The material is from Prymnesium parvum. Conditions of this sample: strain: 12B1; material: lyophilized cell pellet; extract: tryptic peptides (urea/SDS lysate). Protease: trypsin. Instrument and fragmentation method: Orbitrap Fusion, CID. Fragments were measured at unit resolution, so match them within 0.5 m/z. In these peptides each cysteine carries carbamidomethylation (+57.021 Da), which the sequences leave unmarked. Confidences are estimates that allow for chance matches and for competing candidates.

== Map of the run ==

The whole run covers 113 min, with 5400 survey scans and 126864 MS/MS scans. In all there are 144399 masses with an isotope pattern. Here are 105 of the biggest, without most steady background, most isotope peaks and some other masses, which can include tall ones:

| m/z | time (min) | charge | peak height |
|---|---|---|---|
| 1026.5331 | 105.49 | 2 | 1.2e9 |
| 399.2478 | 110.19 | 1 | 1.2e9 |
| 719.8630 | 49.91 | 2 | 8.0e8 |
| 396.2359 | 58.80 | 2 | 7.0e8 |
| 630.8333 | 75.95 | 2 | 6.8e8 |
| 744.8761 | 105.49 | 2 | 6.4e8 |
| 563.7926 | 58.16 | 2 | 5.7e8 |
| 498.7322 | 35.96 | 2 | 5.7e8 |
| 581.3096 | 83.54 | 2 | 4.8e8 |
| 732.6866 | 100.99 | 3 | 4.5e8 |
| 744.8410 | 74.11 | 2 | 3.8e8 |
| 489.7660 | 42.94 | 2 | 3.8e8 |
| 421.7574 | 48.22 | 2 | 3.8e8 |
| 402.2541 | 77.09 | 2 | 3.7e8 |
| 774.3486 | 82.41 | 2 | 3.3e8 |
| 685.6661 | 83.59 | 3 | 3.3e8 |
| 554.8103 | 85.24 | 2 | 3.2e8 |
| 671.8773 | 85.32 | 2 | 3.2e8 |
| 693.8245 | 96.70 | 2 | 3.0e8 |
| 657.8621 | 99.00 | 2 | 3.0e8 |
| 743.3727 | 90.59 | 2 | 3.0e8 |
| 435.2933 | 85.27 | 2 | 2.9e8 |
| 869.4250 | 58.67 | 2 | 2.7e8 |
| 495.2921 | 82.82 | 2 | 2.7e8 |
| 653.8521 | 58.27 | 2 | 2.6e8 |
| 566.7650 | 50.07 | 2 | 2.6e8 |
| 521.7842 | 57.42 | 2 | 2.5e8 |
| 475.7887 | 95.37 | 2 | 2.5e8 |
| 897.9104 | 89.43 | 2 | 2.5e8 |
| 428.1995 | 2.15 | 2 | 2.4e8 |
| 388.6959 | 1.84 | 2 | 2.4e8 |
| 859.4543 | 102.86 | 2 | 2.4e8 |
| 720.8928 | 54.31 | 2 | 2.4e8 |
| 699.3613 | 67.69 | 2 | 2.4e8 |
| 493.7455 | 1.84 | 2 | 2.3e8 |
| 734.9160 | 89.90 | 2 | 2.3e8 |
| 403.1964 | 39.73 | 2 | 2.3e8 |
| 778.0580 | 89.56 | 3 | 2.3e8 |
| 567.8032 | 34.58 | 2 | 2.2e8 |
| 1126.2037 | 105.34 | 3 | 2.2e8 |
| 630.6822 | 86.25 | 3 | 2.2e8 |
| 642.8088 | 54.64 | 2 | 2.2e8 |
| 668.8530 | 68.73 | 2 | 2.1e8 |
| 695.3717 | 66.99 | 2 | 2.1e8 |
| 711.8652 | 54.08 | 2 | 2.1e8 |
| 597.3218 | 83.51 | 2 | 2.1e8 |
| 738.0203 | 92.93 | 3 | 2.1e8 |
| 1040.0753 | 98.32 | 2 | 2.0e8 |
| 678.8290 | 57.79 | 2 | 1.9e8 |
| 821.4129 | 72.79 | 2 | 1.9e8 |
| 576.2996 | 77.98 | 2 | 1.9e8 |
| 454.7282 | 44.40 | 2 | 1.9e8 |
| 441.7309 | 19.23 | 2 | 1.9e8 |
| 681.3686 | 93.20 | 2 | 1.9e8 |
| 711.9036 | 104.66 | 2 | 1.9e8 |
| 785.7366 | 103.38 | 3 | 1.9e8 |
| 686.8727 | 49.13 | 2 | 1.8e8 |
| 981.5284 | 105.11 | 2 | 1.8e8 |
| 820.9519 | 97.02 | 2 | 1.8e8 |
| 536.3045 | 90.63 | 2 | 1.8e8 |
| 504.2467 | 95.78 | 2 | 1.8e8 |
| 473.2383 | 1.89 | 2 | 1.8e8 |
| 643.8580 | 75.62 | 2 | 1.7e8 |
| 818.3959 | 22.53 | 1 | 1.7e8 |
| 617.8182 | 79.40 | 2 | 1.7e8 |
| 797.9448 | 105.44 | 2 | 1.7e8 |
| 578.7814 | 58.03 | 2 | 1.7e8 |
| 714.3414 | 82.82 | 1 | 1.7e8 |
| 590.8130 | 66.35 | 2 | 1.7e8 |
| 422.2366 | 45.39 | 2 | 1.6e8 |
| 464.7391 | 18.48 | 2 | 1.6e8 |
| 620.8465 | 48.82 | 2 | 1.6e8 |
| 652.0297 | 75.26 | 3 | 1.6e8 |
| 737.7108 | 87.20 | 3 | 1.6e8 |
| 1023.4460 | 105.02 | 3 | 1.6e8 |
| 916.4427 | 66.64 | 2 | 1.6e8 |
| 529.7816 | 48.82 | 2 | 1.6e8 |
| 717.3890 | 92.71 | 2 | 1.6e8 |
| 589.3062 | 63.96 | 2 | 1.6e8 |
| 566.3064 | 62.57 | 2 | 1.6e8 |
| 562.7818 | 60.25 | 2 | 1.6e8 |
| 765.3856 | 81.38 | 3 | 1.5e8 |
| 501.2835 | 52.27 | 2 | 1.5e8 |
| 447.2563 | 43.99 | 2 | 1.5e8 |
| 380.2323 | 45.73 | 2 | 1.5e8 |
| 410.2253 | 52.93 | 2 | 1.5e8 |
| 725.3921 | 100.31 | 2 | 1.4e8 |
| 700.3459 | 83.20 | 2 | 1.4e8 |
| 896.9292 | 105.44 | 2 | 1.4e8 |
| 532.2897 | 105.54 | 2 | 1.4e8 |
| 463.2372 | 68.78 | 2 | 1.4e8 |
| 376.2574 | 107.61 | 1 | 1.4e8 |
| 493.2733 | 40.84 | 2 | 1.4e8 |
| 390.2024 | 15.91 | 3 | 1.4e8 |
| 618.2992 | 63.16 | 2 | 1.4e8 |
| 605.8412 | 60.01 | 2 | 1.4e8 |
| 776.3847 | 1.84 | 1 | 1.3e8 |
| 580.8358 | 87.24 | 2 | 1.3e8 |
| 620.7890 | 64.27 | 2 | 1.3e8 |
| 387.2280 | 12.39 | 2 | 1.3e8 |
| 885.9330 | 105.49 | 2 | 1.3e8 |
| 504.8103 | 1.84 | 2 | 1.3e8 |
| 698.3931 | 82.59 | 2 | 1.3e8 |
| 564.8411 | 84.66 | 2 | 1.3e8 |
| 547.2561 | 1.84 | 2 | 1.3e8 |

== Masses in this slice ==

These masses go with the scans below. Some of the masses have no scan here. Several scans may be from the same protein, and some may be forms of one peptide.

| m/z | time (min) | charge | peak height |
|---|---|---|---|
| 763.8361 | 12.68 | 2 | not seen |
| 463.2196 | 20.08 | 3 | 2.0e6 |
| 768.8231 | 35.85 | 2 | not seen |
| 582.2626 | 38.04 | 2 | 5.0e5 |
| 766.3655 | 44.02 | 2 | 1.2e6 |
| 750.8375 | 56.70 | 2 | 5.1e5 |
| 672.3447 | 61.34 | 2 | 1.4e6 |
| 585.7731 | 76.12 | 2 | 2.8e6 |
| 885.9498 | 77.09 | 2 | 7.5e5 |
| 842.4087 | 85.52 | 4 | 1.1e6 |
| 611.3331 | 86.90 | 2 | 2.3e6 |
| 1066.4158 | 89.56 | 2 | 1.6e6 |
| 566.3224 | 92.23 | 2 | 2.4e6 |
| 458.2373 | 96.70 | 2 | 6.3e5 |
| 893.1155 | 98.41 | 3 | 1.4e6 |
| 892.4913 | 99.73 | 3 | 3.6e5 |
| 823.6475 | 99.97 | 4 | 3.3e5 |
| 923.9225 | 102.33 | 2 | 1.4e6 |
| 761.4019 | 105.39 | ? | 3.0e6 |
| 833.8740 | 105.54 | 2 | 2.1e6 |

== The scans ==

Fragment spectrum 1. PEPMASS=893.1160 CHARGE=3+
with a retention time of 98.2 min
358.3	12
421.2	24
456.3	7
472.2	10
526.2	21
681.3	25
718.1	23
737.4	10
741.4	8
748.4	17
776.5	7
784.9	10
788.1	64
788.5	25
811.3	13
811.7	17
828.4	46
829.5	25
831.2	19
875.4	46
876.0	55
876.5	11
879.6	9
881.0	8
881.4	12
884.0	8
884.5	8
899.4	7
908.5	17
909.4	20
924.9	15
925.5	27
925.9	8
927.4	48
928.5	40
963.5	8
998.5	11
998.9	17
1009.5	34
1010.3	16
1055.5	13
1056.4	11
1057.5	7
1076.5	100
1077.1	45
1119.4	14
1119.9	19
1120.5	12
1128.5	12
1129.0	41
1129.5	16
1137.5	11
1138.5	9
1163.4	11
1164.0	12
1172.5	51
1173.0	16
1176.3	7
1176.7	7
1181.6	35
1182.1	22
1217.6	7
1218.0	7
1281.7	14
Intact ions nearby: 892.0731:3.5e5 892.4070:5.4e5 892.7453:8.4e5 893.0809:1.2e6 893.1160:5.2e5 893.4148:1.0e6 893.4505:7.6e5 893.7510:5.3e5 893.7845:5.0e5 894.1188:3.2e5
Peptide: GEEPLPEEDLSQNNLFKPLAPPSR
Reliability: 90%
Lower-ranked matches: nothing close
From: Eukaryotic translation initiation factor 3 subunit H (AB1Y20_008616, A0AB34IRS1)
Ion assignments:
m/z 456.3: y4
m/z 526.2: b5
m/z 737.4: y7
m/z 741.4: y13^2
m/z 784.9: y14^2
m/z 788.1: y21^3
m/z 831.2: y22^3
m/z 881.4: b8
m/z 899.4: y16^2
m/z 963.5: y17^2
m/z 1181.6: y21^2

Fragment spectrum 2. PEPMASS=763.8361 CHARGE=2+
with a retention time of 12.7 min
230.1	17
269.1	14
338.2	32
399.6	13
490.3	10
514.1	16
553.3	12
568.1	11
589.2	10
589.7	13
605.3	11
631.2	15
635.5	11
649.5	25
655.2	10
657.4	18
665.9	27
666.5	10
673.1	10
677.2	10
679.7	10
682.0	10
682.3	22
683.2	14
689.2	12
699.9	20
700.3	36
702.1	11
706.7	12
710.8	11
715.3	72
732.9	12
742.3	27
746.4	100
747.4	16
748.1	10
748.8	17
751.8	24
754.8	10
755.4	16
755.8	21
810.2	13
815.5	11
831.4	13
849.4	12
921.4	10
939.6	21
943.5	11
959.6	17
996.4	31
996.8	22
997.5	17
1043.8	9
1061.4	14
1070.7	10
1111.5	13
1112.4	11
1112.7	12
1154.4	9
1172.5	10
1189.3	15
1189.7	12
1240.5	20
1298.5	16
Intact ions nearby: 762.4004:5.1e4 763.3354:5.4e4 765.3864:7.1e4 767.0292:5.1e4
Peptide: TQGEDGEKNTEYR
Reliability: 99%
Lower-ranked matches: nothing close
From: Coatomer subunit beta (AB1Y20_001999, A0AB34JA88)
Ion assignments:
m/z 230.1: b2
m/z 269.1: b3-18
m/z 338.2: y2
m/z 514.1: b5-17
m/z 568.1: y4
m/z 649.5: y11^2
m/z 682.3: y5
m/z 700.3: b7-17
m/z 754.8: precursor-18^2
m/z 939.6: y7
m/z 959.6: b9
m/z 996.4: y8
m/z 1111.5: y9
m/z 1112.4: y9 iso1
m/z 1172.5: b11-17
m/z 1189.3: b11
m/z 1240.5: y10

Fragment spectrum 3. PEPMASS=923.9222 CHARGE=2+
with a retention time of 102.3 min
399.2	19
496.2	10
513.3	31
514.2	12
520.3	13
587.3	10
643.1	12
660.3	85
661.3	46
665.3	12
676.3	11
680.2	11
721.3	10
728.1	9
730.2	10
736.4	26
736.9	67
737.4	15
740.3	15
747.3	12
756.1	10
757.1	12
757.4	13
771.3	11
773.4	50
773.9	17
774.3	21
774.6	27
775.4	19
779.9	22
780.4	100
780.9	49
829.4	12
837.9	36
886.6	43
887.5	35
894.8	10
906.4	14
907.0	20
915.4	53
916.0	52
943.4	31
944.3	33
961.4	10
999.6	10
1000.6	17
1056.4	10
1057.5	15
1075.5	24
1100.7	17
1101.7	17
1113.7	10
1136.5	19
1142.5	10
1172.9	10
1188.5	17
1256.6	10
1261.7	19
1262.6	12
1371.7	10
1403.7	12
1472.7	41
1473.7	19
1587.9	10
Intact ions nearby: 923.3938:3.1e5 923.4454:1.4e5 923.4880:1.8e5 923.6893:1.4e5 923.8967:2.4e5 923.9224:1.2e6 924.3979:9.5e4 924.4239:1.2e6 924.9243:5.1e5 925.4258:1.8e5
Peptide: (ac)-MDSPNCTLLLFNHDK
Reliability: 99%
Lower-ranked matches: nothing close
From: Coatomer subunit beta (AB1Y20_001999, A0AB34JA88)
Ion assignments:
m/z 399.2: y3
m/z 496.2: y4-17
m/z 513.3: y4
m/z 514.2: y4 iso1
m/z 587.3: b5
m/z 660.3: y5
m/z 661.3: y5 iso1
m/z 730.2: b6-17
m/z 736.4: y12^2
m/z 747.3: b6
m/z 773.4: y6
m/z 779.9: y13^2
m/z 886.6: y7
m/z 943.4: b8-18
m/z 944.3: b8-17
m/z 961.4: b8
m/z 999.6: y8
m/z 1056.4: b9-18
m/z 1057.5: b9-17
m/z 1100.7: y9

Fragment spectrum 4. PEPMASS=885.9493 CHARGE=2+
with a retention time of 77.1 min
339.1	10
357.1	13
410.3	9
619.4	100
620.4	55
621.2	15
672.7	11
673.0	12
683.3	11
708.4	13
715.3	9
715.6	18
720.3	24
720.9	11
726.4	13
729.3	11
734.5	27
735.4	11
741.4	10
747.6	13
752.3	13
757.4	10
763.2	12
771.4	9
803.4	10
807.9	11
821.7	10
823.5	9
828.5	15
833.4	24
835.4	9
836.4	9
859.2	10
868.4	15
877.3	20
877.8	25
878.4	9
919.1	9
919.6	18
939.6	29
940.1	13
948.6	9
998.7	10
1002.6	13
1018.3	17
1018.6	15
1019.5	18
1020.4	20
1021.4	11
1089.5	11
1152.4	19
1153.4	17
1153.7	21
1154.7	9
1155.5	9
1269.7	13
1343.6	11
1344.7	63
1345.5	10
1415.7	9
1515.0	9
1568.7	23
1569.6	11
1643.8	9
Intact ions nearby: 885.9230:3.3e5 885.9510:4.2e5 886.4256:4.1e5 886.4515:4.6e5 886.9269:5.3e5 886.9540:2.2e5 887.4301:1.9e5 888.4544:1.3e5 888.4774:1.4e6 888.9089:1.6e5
Peptide: EQVAPAGVALTDPPSYR
Reliability: 99%
Lower-ranked matches: nothing close
From: Beta-mannosidase (AB1Y20_014180, A0AB34IEE4)
Ion assignments:
m/z 339.1: b3-18
m/z 357.1: b3
m/z 410.3: b4-18
m/z 619.4: y5
m/z 734.5: y6
m/z 735.4: y6 iso1
m/z 752.3: b8
m/z 757.4: y15^2
m/z 821.7: y16^2
m/z 823.5: b9
m/z 835.4: y7
m/z 948.6: y8
m/z 1019.5: y9
m/z 1020.4: b11-17
m/z 1021.4: b11-17 iso1
m/z 1152.4: b12
m/z 1153.4: b12 iso1
m/z 1343.6: y13
m/z 1415.7: b15-18

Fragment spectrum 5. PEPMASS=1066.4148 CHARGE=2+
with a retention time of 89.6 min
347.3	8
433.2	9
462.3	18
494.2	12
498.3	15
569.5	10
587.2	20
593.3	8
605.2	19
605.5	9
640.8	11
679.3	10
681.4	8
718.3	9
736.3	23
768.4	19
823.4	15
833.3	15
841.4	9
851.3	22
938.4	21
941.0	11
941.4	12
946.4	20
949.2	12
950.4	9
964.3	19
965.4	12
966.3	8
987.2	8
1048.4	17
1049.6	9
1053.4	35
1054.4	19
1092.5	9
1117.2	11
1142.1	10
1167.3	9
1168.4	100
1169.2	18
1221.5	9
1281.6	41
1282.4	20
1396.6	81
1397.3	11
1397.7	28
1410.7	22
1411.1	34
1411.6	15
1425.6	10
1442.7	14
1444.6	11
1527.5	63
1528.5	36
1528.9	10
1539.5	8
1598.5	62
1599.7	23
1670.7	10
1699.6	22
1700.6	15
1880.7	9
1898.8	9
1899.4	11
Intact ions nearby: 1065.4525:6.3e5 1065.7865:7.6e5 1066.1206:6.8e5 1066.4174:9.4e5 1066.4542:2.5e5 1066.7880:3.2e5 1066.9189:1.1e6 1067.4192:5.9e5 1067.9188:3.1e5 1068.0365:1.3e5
Peptide: TAEMTAMDLDDDDDMDLSK
Reliability: 99%
Lower-ranked matches: nothing close
From: Coatomer subunit beta (AB1Y20_001999, A0AB34JA88)
Ion assignments:
m/z 347.3: y3
m/z 433.2: b4
m/z 462.3: y4
m/z 587.2: b6-18
m/z 593.3: y5
m/z 605.2: b6
m/z 718.3: b7-18
m/z 736.3: b7
m/z 823.4: y7
m/z 833.3: b8-18
m/z 851.3: b8
m/z 938.4: y8
m/z 946.4: b9-18
m/z 964.3: b9
m/z 965.4: b9 iso1
m/z 1053.4: y9
m/z 1054.4: y9 iso1
m/z 1168.4: y10
m/z 1281.6: y11
m/z 1282.4: y11 iso1
m/z 1396.6: y12
m/z 1527.5: y13
m/z 1528.5: y13 iso1
m/z 1539.5: b14
m/z 1598.5: y14
m/z 1599.7: y14 iso1
m/z 1670.7: b15
m/z 1699.6: y15
m/z 1700.6: y15 iso1
m/z 1880.7: b17-18
m/z 1898.8: b17

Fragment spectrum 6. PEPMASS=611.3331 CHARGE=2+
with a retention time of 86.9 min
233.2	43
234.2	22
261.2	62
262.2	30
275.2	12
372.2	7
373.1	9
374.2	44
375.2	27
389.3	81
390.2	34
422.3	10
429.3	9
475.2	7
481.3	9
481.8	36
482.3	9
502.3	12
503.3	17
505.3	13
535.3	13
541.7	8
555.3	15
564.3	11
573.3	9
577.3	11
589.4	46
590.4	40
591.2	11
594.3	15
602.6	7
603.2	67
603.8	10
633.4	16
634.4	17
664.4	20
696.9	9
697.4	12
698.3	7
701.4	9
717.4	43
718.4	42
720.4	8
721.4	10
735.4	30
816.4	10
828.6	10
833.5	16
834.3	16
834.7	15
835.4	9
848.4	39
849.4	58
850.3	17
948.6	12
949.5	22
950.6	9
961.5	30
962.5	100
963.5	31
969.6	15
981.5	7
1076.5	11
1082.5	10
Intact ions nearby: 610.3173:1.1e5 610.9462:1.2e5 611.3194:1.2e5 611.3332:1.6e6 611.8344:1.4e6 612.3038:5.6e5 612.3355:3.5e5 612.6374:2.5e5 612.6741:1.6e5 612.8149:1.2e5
Peptide: LFLMQSLNQK
Reliability: 99%
Lower-ranked matches: nothing close
From: Eukaryotic translation initiation factor 3 subunit H (AB1Y20_008616, A0AB34IRS1)
Ion assignments:
m/z 233.2: a2
m/z 261.2: b2
m/z 275.2: y2
m/z 372.2: y3-17
m/z 374.2: b3
m/z 389.3: y3
m/z 481.3: y8^2
m/z 502.3: y4
m/z 505.3: b4
m/z 589.4: y5
m/z 633.4: b5
m/z 717.4: y6
m/z 720.4: b6
m/z 816.4: b7-17
m/z 833.5: b7
m/z 848.4: y7
m/z 961.5: y8

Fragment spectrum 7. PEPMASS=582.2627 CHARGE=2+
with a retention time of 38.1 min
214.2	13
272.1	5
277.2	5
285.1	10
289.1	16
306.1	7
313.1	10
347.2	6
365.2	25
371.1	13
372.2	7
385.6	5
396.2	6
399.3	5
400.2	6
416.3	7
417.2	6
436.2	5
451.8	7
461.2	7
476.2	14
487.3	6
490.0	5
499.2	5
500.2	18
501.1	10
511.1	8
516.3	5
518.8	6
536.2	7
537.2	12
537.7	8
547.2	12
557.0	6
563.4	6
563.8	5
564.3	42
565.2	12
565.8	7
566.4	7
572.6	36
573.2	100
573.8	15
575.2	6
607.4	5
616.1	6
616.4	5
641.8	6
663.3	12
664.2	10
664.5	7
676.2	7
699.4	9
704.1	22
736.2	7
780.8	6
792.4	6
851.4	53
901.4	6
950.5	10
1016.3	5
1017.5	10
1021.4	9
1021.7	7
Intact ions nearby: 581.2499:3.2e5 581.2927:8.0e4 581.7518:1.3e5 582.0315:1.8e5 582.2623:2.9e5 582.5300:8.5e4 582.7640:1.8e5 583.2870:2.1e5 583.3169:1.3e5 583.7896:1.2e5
Peptide: AAAVDEMEAEK
Reliability: 99%
Lower-ranked matches: nothing close
From: ATPase AAA-type core domain-containing protein (AB1Y20_016527, A0AB34IA08)
Ion assignments:
m/z 214.2: b3
m/z 285.1: a4
m/z 313.1: b4
m/z 347.2: y3
m/z 476.2: y4 or y8^2
m/z 573.2: precursor-18^2
m/z 607.4: y5
m/z 851.4: y7
m/z 950.5: y8
m/z 1017.5: b10
m/z 1021.4: y9

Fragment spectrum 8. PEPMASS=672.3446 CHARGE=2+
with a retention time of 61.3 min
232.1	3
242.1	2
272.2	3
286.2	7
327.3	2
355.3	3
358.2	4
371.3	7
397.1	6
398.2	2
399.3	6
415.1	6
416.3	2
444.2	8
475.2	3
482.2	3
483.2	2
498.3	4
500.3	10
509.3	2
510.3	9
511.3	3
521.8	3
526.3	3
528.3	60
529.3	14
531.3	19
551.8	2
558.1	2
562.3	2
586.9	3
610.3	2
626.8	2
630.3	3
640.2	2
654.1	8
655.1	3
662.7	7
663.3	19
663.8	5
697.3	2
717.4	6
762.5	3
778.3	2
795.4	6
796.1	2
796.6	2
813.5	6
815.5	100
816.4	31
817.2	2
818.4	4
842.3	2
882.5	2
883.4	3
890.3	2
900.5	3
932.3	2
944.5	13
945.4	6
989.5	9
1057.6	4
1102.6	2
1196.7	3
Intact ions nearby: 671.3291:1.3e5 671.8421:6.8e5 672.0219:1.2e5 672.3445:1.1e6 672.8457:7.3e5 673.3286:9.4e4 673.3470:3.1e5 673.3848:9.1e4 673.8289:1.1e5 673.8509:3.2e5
Peptide: AGILGNTSVSPDGR
Reliability: 99%
Lower-ranked matches: nothing close
From: RRM domain-containing protein (AB1Y20_020629, A0AB34JXX6)
Ion assignments:
m/z 232.1: y2
m/z 242.1: b3
m/z 327.3: a4
m/z 355.3: b4
m/z 444.2: y4
m/z 498.3: a6
m/z 509.3: b6-17
m/z 526.3: b6
m/z 531.3: y5
m/z 551.8: y11^2
m/z 610.3: b7-17
m/z 630.3: y6
m/z 663.3: precursor-18^2
m/z 697.3: b8-17
m/z 717.4: y7
m/z 795.4: b9-18
m/z 813.5: b9
m/z 818.4: y8
m/z 882.5: b10-18
m/z 883.4: b10-17
m/z 900.5: b10
m/z 989.5: y10
m/z 1102.6: y11

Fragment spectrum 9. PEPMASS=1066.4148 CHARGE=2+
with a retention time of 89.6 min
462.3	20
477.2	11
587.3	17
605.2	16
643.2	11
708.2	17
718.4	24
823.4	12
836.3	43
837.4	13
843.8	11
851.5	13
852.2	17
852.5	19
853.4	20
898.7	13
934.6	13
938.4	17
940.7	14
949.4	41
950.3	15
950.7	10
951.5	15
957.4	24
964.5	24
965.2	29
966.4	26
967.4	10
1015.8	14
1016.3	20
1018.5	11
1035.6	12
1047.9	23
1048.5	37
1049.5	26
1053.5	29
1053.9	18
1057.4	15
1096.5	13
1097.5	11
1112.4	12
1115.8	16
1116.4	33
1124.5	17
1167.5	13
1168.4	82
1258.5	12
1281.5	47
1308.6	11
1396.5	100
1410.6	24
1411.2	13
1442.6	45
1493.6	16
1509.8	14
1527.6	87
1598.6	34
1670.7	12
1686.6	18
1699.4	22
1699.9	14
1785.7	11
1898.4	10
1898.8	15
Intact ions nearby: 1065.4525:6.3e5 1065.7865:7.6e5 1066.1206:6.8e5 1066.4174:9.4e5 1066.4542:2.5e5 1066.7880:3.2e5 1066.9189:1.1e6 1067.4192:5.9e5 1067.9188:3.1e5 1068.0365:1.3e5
Same precursor as scan 5 and at about the same time. Recurring here: scan 5's y7, y8, y9, y10, y11, y12, y13 and y14.
Peptide: TAEMTAMDLDDDDDMDLSK
Reliability: 99%
Lower-ranked matches: nothing close
From: Coatomer subunit beta (AB1Y20_001999, A0AB34JA88)
Ion assignments:
m/z 462.3: y4
m/z 587.3: b6-18
m/z 605.2: b6
m/z 708.2: y6
m/z 718.4: b7-18
m/z 823.4: y7
m/z 851.5: b8
m/z 938.4: y8
m/z 964.5: b9
m/z 1015.8: y18^2
m/z 1053.5: y9
m/z 1057.4: precursor-18^2
m/z 1168.4: y10
m/z 1281.5: y11
m/z 1396.5: y12
m/z 1527.6: y13
m/z 1598.6: y14
m/z 1785.7: b16
m/z 1898.8: b17

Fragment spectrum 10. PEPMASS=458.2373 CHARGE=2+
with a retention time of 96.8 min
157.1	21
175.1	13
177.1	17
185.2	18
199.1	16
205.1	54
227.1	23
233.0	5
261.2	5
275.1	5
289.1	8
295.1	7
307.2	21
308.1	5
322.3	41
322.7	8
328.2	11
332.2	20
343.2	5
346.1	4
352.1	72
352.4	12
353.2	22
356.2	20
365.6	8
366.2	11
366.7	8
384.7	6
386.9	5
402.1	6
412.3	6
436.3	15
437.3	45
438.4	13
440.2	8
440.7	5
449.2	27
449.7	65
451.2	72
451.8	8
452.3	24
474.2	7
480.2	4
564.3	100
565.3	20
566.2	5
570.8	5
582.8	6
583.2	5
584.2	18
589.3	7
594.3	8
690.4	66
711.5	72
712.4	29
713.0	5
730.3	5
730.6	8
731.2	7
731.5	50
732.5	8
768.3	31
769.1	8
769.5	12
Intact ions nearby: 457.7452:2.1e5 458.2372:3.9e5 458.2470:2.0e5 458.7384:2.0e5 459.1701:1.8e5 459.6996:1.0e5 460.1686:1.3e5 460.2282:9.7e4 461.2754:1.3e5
Peptide: FGFIEFR
Reliability: 99%
Lower-ranked matches: nothing close
From: RRM domain-containing protein (AB1Y20_020629, A0AB34JXX6)
Ion assignments:
m/z 157.1: y1-18
m/z 175.1: y1
m/z 177.1: a2
m/z 205.1: b2
m/z 322.3: y2
m/z 352.1: b3
m/z 356.2: y5^2
m/z 384.7: y6^2
m/z 449.7: precursor-18^2
m/z 451.2: y3
m/z 564.3: y4
m/z 565.3: y4 iso1
m/z 594.3: b5
m/z 711.5: y5
m/z 712.4: y5 iso1
m/z 768.3: y6

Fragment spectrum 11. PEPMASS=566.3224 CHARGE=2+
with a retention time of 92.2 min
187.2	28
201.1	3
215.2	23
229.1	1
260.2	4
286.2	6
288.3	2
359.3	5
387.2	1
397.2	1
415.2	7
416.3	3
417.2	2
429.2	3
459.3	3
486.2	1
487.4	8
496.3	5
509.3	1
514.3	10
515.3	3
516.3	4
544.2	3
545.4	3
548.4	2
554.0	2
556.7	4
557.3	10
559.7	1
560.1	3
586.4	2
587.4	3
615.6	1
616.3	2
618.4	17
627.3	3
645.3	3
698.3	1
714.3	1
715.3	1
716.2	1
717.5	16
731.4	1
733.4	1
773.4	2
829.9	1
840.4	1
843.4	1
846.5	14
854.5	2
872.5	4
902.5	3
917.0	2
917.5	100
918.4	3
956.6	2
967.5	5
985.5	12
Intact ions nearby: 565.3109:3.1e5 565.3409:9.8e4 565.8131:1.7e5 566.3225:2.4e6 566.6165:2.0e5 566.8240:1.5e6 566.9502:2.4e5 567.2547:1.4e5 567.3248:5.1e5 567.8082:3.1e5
Peptide: TIAEVMQVLK
Reliability: 99%
Lower-ranked matches: nothing close
From: Coatomer subunit beta (AB1Y20_001999, A0AB34JA88)
Ion assignments:
m/z 187.2: a2
m/z 215.2: b2
m/z 260.2: y2
m/z 286.2: b3
m/z 359.3: y3
m/z 415.2: b4
m/z 459.3: y8^2
m/z 487.4: y4
m/z 496.3: b5-18
m/z 514.3: b5
m/z 515.3: b5 iso1
m/z 557.3: precursor-18^2
m/z 618.4: y5
m/z 627.3: b6-18
m/z 645.3: b6
m/z 717.5: y6
m/z 773.4: b7
m/z 846.5: y7
m/z 872.5: b8
m/z 917.5: y8
m/z 918.4: y8 iso1
m/z 967.5: b9-18
m/z 985.5: b9

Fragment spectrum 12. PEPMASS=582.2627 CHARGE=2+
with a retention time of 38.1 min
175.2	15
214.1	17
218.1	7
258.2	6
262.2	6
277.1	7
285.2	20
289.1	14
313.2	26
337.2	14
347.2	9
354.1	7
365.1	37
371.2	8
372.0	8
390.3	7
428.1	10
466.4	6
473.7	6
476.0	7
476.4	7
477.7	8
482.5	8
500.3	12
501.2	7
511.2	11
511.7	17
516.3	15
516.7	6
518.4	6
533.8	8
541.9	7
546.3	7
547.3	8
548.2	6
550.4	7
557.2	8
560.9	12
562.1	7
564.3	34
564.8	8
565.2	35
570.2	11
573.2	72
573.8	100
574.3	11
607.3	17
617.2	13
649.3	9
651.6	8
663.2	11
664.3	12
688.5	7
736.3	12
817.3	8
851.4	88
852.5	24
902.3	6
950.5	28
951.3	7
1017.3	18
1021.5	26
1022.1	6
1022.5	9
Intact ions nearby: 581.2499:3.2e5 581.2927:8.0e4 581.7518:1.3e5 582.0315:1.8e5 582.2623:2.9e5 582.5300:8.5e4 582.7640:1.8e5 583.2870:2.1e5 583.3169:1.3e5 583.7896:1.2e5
The same precursor as scan 7 and at about the same time. The peaks in common include scan 7's b3, b4, b10, y3, y5, y7, y8 and y9.
Peptide: AAAVDEMEAEK
Reliability: 99%
Lower-ranked matches: nothing close
From: ATPase AAA-type core domain-containing protein (AB1Y20_016527, A0AB34IA08)
Ion assignments:
m/z 214.1: b3
m/z 258.2: y2-18
m/z 285.2: a4
m/z 313.2: b4
m/z 347.2: y3
m/z 428.1: b5
m/z 511.2: y9^2
m/z 557.2: b6
m/z 573.2: precursor-18^2
m/z 607.3: y5
m/z 736.3: y6
m/z 817.3: b8
m/z 851.4: y7
m/z 852.5: y7 iso1
m/z 950.5: y8
m/z 1017.3: b10
m/z 1021.5: y9

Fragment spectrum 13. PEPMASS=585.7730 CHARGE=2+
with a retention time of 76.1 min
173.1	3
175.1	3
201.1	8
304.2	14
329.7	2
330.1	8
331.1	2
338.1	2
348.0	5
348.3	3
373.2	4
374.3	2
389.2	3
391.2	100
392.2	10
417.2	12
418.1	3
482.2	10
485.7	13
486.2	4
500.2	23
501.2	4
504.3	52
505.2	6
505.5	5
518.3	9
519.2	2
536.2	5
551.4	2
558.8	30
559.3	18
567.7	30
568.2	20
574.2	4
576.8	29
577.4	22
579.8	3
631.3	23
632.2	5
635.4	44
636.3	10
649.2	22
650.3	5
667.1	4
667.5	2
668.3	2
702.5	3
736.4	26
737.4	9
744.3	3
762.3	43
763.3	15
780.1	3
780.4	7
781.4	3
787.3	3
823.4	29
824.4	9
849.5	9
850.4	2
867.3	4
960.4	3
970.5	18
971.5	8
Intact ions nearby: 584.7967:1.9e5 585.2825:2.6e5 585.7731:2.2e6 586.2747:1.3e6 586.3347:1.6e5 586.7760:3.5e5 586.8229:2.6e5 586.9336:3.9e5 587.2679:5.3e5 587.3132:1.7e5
Peptide: EAFSTMLSER
Reliability: 99%
Lower-ranked matches: nothing close
From: Coatomer subunit beta (AB1Y20_001999, A0AB34JA88)
Ion assignments:
m/z 173.1: a2
m/z 175.1: y1
m/z 201.1: b2
m/z 304.2: y2
m/z 330.1: b3-18
m/z 348.0: b3
m/z 373.2: y3-18
m/z 391.2: y3
m/z 392.2: y3 iso1
m/z 417.2: b4-18
m/z 418.1: b4-18 iso1
m/z 485.7: y8^2
m/z 504.3: y4
m/z 505.2: y4 iso1
m/z 518.3: b5-18
m/z 519.2: b5-18 iso1
m/z 536.2: b5
m/z 576.8: precursor-18^2
m/z 635.4: y5
m/z 636.3: y5 iso1
m/z 649.2: b6-18
m/z 650.3: b6-18 iso1
m/z 667.1: b6
m/z 736.4: y6
m/z 737.4: y6 iso1
m/z 762.3: b7-18
m/z 763.3: b7-18 iso1
m/z 780.4: b7
m/z 781.4: b7 iso1
m/z 823.4: y7
m/z 824.4: y7 iso1
m/z 849.5: b8-18
m/z 850.4: b8-18 iso1
m/z 867.3: b8
m/z 970.5: y8
m/z 971.5: y8 iso1

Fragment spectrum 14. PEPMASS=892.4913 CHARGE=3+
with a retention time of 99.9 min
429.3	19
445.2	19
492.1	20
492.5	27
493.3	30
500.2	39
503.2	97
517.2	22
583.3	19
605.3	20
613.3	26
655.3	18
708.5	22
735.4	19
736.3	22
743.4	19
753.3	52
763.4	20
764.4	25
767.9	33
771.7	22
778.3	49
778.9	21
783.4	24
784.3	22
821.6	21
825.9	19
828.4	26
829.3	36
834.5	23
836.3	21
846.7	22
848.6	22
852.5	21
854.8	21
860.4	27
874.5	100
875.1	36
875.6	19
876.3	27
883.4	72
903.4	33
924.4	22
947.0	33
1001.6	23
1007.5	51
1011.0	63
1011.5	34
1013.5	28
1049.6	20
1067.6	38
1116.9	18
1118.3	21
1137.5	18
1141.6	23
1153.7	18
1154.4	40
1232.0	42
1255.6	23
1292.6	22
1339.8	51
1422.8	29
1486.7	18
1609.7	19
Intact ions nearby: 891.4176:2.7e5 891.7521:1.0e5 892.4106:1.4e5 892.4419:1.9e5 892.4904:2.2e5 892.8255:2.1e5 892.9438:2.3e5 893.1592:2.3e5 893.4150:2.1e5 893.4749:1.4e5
Peptide: IVDDVLGASDRPNGQLTPQILVLNK
Reliability: 90%
Lower-ranked matches: nothing close
From: Hflx-type G domain-containing protein (AB1Y20_019131, A0AB34JRJ9)
Ion assignments:
m/z 655.3: b6
m/z 767.9: y14^2
m/z 783.4: b8
m/z 825.9: b16^2
m/z 852.5: b9-18
m/z 903.4: y16^2
m/z 924.4: y8
m/z 947.0: y17^2
m/z 1011.0: y19^2
m/z 1067.6: y20^2
m/z 1141.6: b11
m/z 1232.0: y23^2

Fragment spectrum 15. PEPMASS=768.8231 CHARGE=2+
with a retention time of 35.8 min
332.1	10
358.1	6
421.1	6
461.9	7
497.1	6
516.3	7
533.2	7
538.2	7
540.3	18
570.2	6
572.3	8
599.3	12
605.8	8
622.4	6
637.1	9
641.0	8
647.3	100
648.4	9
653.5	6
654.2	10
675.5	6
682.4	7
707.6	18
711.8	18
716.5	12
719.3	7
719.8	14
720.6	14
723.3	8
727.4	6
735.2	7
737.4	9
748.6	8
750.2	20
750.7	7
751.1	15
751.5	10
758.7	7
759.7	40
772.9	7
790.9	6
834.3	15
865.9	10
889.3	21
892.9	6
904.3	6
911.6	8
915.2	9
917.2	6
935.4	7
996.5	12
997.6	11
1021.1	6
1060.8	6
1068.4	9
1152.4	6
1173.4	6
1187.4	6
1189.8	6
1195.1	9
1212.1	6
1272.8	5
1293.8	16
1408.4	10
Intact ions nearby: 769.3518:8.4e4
Peptide: NEPQSFGEGEGEEK
Reliability: 90%
Lower-ranked matches: nothing close
From: Pre-mRNA-splicing factor 38 (AB1Y20_010256, A0AB34K4N3)
Ion assignments:
m/z 538.2: b5-18
m/z 647.3: y12^2
m/z 675.5: a6
m/z 711.8: y13^2
m/z 759.7: precursor-18^2
m/z 834.3: y8
m/z 889.3: b8
m/z 1068.4: y10
m/z 1293.8: y12

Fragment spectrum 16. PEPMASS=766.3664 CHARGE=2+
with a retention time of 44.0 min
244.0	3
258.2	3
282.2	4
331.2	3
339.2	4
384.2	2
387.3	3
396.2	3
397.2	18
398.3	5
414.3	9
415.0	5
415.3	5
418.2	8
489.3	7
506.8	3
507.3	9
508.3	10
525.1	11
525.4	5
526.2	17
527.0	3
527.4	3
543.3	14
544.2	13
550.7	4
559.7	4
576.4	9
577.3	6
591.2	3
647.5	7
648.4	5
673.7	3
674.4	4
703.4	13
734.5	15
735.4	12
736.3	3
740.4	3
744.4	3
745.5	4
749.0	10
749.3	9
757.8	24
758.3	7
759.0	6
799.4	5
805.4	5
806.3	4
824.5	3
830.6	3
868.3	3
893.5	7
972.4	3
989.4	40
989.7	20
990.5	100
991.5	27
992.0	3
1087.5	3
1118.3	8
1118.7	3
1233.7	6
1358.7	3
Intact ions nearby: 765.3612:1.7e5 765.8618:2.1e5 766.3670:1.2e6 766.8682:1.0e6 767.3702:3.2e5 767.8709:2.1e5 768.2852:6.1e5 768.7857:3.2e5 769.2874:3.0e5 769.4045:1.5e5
Peptide: EGLDQPSASASASGVR
Reliability: 99%
Lower-ranked matches: nothing close
From: Sodium/calcium exchanger membrane region domain-containing protein (AB1Y20_000070, A0AB34K4D0)
Ion assignments:
m/z 282.2: b3-18
m/z 331.2: y3
m/z 387.3: a4
m/z 397.2: b4-18
m/z 398.3: b4-18 iso1
m/z 418.2: y4
m/z 489.3: y5
m/z 525.1: b5-18
m/z 526.2: b5-17
m/z 543.3: b5
m/z 576.4: y6
m/z 647.5: y7
m/z 734.5: y8
m/z 805.4: y9
m/z 868.3: b9-17
m/z 989.4: y11

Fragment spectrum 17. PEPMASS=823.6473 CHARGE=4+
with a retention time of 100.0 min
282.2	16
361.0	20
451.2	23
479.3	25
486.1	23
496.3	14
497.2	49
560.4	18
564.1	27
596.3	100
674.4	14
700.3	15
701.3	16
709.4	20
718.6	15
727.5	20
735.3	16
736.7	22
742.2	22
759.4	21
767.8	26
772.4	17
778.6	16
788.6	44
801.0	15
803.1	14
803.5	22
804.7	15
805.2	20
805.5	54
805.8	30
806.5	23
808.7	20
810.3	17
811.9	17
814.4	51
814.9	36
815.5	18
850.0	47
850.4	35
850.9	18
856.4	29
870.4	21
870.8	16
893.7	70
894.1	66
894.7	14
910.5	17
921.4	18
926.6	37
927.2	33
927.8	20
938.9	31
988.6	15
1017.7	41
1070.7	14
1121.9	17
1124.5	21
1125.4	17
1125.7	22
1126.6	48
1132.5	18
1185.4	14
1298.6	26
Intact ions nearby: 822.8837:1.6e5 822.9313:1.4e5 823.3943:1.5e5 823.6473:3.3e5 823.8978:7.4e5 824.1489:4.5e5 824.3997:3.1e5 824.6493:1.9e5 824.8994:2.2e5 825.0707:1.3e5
Peptide: not identified

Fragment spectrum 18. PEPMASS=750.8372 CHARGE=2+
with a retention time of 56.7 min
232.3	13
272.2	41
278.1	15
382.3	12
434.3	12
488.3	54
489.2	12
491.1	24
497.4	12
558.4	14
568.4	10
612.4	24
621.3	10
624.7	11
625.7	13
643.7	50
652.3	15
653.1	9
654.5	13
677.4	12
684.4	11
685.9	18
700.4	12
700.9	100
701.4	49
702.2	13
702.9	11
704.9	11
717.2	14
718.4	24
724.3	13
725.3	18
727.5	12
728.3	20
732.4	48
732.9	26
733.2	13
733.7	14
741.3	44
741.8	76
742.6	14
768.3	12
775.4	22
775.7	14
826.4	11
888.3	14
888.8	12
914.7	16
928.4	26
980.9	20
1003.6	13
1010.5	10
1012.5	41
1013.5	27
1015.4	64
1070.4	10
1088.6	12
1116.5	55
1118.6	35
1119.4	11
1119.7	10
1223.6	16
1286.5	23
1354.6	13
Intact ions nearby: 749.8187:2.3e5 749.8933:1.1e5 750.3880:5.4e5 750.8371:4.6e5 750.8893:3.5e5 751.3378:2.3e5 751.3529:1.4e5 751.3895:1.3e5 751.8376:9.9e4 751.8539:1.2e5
Peptide: TIGLTSCNYGSDGR
Reliability: 99%
Lower-ranked matches: nothing close
From: Sodium/calcium exchanger membrane region domain-containing protein (AB1Y20_000070, A0AB34K4D0)
Ion assignments:
m/z 232.3: y2
m/z 272.2: b3
m/z 434.3: y4
m/z 491.1: y5
m/z 643.7: y12^2
m/z 700.4: y13^2
m/z 741.8: precursor-18^2
m/z 768.3: y7
m/z 928.4: y8
m/z 1010.5: b9
m/z 1015.4: y9
m/z 1116.5: y10
m/z 1286.5: y12

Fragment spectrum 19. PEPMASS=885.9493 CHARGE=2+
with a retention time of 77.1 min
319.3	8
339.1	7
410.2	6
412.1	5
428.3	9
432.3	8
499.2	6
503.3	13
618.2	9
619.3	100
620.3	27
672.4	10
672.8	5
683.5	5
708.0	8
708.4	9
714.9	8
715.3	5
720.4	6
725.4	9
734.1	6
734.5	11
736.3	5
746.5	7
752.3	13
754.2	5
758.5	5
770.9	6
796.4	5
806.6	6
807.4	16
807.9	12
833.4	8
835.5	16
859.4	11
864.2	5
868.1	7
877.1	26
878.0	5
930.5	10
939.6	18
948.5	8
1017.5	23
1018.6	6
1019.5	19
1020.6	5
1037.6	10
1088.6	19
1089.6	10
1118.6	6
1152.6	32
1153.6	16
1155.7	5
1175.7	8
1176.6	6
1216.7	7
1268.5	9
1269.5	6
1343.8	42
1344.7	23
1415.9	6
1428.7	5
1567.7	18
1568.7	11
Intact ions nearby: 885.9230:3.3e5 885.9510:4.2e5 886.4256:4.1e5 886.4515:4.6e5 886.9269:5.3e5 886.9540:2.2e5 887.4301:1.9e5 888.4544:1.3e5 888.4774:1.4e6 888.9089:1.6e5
The same precursor as scan 4 and at about the same time. Shared peaks include scan 4's b8, b12, y5, y7, y8, y9 and y13.
Peptide: EQVAPAGVALTDPPSYR
Reliability: 99%
Lower-ranked matches: nothing close
From: Beta-mannosidase (AB1Y20_014180, A0AB34IEE4)
Ion assignments:
m/z 339.1: b3-18
m/z 410.2: b4-18
m/z 428.3: b4
m/z 619.3: y5
m/z 620.3: y5 iso1
m/z 672.4: y13^2
m/z 708.0: y14^2
m/z 734.5: y6 or b8-18
m/z 752.3: b8
m/z 835.5: y7
m/z 877.1: precursor-18^2
m/z 930.5: y8-18
m/z 948.5: y8
m/z 1019.5: y9
m/z 1037.6: b11
m/z 1118.6: y10
m/z 1152.6: b12
m/z 1153.6: b12 iso1
m/z 1175.7: y11
m/z 1176.6: y11 iso1
m/z 1343.8: y13
m/z 1344.7: y13 iso1

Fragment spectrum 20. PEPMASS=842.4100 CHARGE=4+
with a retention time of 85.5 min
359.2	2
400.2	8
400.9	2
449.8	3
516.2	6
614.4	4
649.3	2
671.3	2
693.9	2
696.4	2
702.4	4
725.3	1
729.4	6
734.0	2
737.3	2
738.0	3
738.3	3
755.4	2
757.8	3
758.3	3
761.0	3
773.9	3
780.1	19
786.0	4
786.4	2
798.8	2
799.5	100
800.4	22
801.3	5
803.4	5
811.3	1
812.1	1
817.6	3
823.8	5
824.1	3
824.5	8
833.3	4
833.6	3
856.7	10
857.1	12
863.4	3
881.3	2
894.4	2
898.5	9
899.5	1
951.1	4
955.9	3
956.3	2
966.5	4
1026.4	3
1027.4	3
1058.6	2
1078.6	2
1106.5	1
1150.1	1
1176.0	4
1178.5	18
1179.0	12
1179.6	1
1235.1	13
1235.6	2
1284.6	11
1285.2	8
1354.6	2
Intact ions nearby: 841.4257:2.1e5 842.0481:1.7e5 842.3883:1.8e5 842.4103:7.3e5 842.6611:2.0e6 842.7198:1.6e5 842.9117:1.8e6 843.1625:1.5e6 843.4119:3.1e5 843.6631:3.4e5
Peptide: AEGRPVVLADGSYASQTAHEDGSGLVPGEPMLR
Reliability: 90%
Lower-ranked matches: nothing close
From: Coatomer subunit beta (AB1Y20_001999, A0AB34JA88)
Ion assignments:
m/z 400.2: y7^2
m/z 449.8: y8^2
m/z 516.2: y4
m/z 702.4: y6
m/z 799.5: y7
m/z 800.4: y7 iso1
m/z 857.1: b26^3
m/z 898.5: y8
m/z 899.5: y8 iso1
m/z 955.9: b19^2
m/z 1178.5: b24^2
m/z 1235.1: b25^2
m/z 1284.6: b26^2

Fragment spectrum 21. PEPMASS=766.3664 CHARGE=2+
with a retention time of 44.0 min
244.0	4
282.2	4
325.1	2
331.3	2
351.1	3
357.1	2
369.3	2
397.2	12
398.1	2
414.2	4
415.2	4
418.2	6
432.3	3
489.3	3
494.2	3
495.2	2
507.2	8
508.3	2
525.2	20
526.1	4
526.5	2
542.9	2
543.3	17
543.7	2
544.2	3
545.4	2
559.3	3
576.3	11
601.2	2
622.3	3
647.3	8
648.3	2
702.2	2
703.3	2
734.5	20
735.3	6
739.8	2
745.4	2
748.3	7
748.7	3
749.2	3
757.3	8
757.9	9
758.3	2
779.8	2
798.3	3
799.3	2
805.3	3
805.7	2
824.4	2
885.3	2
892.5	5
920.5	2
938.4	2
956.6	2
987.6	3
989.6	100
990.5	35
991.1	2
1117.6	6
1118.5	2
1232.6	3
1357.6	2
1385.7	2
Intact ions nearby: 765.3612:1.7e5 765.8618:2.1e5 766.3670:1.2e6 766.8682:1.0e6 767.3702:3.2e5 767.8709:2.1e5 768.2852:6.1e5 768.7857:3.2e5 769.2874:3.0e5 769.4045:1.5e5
The same precursor as scan 16 and at about the same time. Shared peaks include that scan's y3, y4, y5, y6, y7, y8, y9 and y11.
Peptide: EGLDQPSASASASGVR
Reliability: 99%
Lower-ranked matches: nothing close
From: Sodium/calcium exchanger membrane region domain-containing protein (AB1Y20_000070, A0AB34K4D0)
Ion assignments:
m/z 282.2: b3-18
m/z 331.3: y3
m/z 397.2: b4-18
m/z 398.1: b4-18 iso1
m/z 415.2: b4
m/z 418.2: y4
m/z 489.3: y5
m/z 525.2: b5-18
m/z 543.3: b5
m/z 576.3: y6
m/z 622.3: b6-18
m/z 647.3: y7
m/z 648.3: y7 iso1
m/z 734.5: y8
m/z 735.3: y8 iso1
m/z 798.3: b8
m/z 805.3: y9
m/z 892.5: y10
m/z 956.6: b10
m/z 989.6: y11
m/z 990.5: y11 iso1
m/z 1117.6: y12
m/z 1118.5: y12 iso1
m/z 1232.6: y13
m/z 1357.6: b15
m/z 1385.7: y15-17

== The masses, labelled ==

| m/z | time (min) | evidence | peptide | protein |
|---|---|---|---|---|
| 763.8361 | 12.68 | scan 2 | TQGEDGEKNTEYR | Coatomer subunit beta (A0AB34JA88) |
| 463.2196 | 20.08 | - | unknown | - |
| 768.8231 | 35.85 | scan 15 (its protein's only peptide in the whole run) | NEPQSFGEGEGEEK | Pre-mRNA-splicing factor 38 (A0AB34K4N3) (rests on one peptide) |
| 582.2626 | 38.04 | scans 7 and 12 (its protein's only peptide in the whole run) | AAAVDEMEAEK | ATPase AAA-type core domain-containing protein (A0AB34IA08) (rests on one peptide) |
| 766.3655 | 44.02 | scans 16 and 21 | EGLDQPSASASASGVR | Sodium/calcium exchanger membrane region domain-containing protein (A0AB34K4D0) |
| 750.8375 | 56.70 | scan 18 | TIGLTSCNYGSDGR | Sodium/calcium exchanger membrane region domain-containing protein (A0AB34K4D0) |
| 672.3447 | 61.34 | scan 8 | AGILGNTSVSPDGR | RRM domain-containing protein (A0AB34JXX6) |
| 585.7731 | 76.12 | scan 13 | EAFSTMLSER | Coatomer subunit beta (A0AB34JA88) |
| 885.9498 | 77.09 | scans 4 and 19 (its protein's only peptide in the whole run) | EQVAPAGVALTDPPSYR | Beta-mannosidase (A0AB34IEE4) (rests on one peptide) |
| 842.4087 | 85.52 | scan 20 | AEGRPVVLADGSYASQTAHEDGSGLVPGEPMLR | Coatomer subunit beta (A0AB34JA88) |
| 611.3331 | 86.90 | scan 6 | LFLMQSLNQK | Eukaryotic translation initiation factor 3 subunit H (A0AB34IRS1) |
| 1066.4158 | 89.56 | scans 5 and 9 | TAEMTAMDLDDDDDMDLSK | Coatomer subunit beta (A0AB34JA88) |
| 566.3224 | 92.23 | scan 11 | TIAEVMQVLK | Coatomer subunit beta (A0AB34JA88) |
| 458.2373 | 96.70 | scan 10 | FGFIEFR | RRM domain-containing protein (A0AB34JXX6) |
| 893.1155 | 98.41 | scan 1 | GEEPLPEEDLSQNNLFKPLAPPSR | Eukaryotic translation initiation factor 3 subunit H (A0AB34IRS1) |
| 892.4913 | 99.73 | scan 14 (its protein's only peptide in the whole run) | IVDDVLGASDRPNGQLTPQILVLNK | Hflx-type G domain-containing protein (A0AB34JRJ9) (rests on one peptide) |
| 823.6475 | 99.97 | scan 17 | unknown | - |
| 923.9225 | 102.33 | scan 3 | (ac)-MDSPNCTLLLFNHDK | Coatomer subunit beta (A0AB34JA88) |
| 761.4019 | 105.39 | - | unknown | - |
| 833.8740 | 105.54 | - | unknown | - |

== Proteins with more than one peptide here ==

- Scans 1 and 6: 2 peptides of Eukaryotic translation initiation factor 3 subunit H (AB1Y20_008616, A0AB34IRS1). These scans cover residues 274-297 and 325-334 of its 334 residues.
- Scans 2, 3, 5, 9, 11, 13 and 20: 6 peptides of Coatomer subunit beta (AB1Y20_001999, A0AB34JA88). These scans cover residues 1-15, 348-357, 363-375, 499-531, 624-633 and 666-684 of its 942 residues.
- Scans 8 and 10: 2 peptides of RRM domain-containing protein (AB1Y20_020629, A0AB34JXX6). These scans cover residues 462-468 and 511-524 of its 681 residues.
- Scans 16, 18 and 21: 2 peptides of Sodium/calcium exchanger membrane region domain-containing protein (AB1Y20_000070, A0AB34K4D0). These scans cover residues 330-345 and 736-749 of its 849 residues.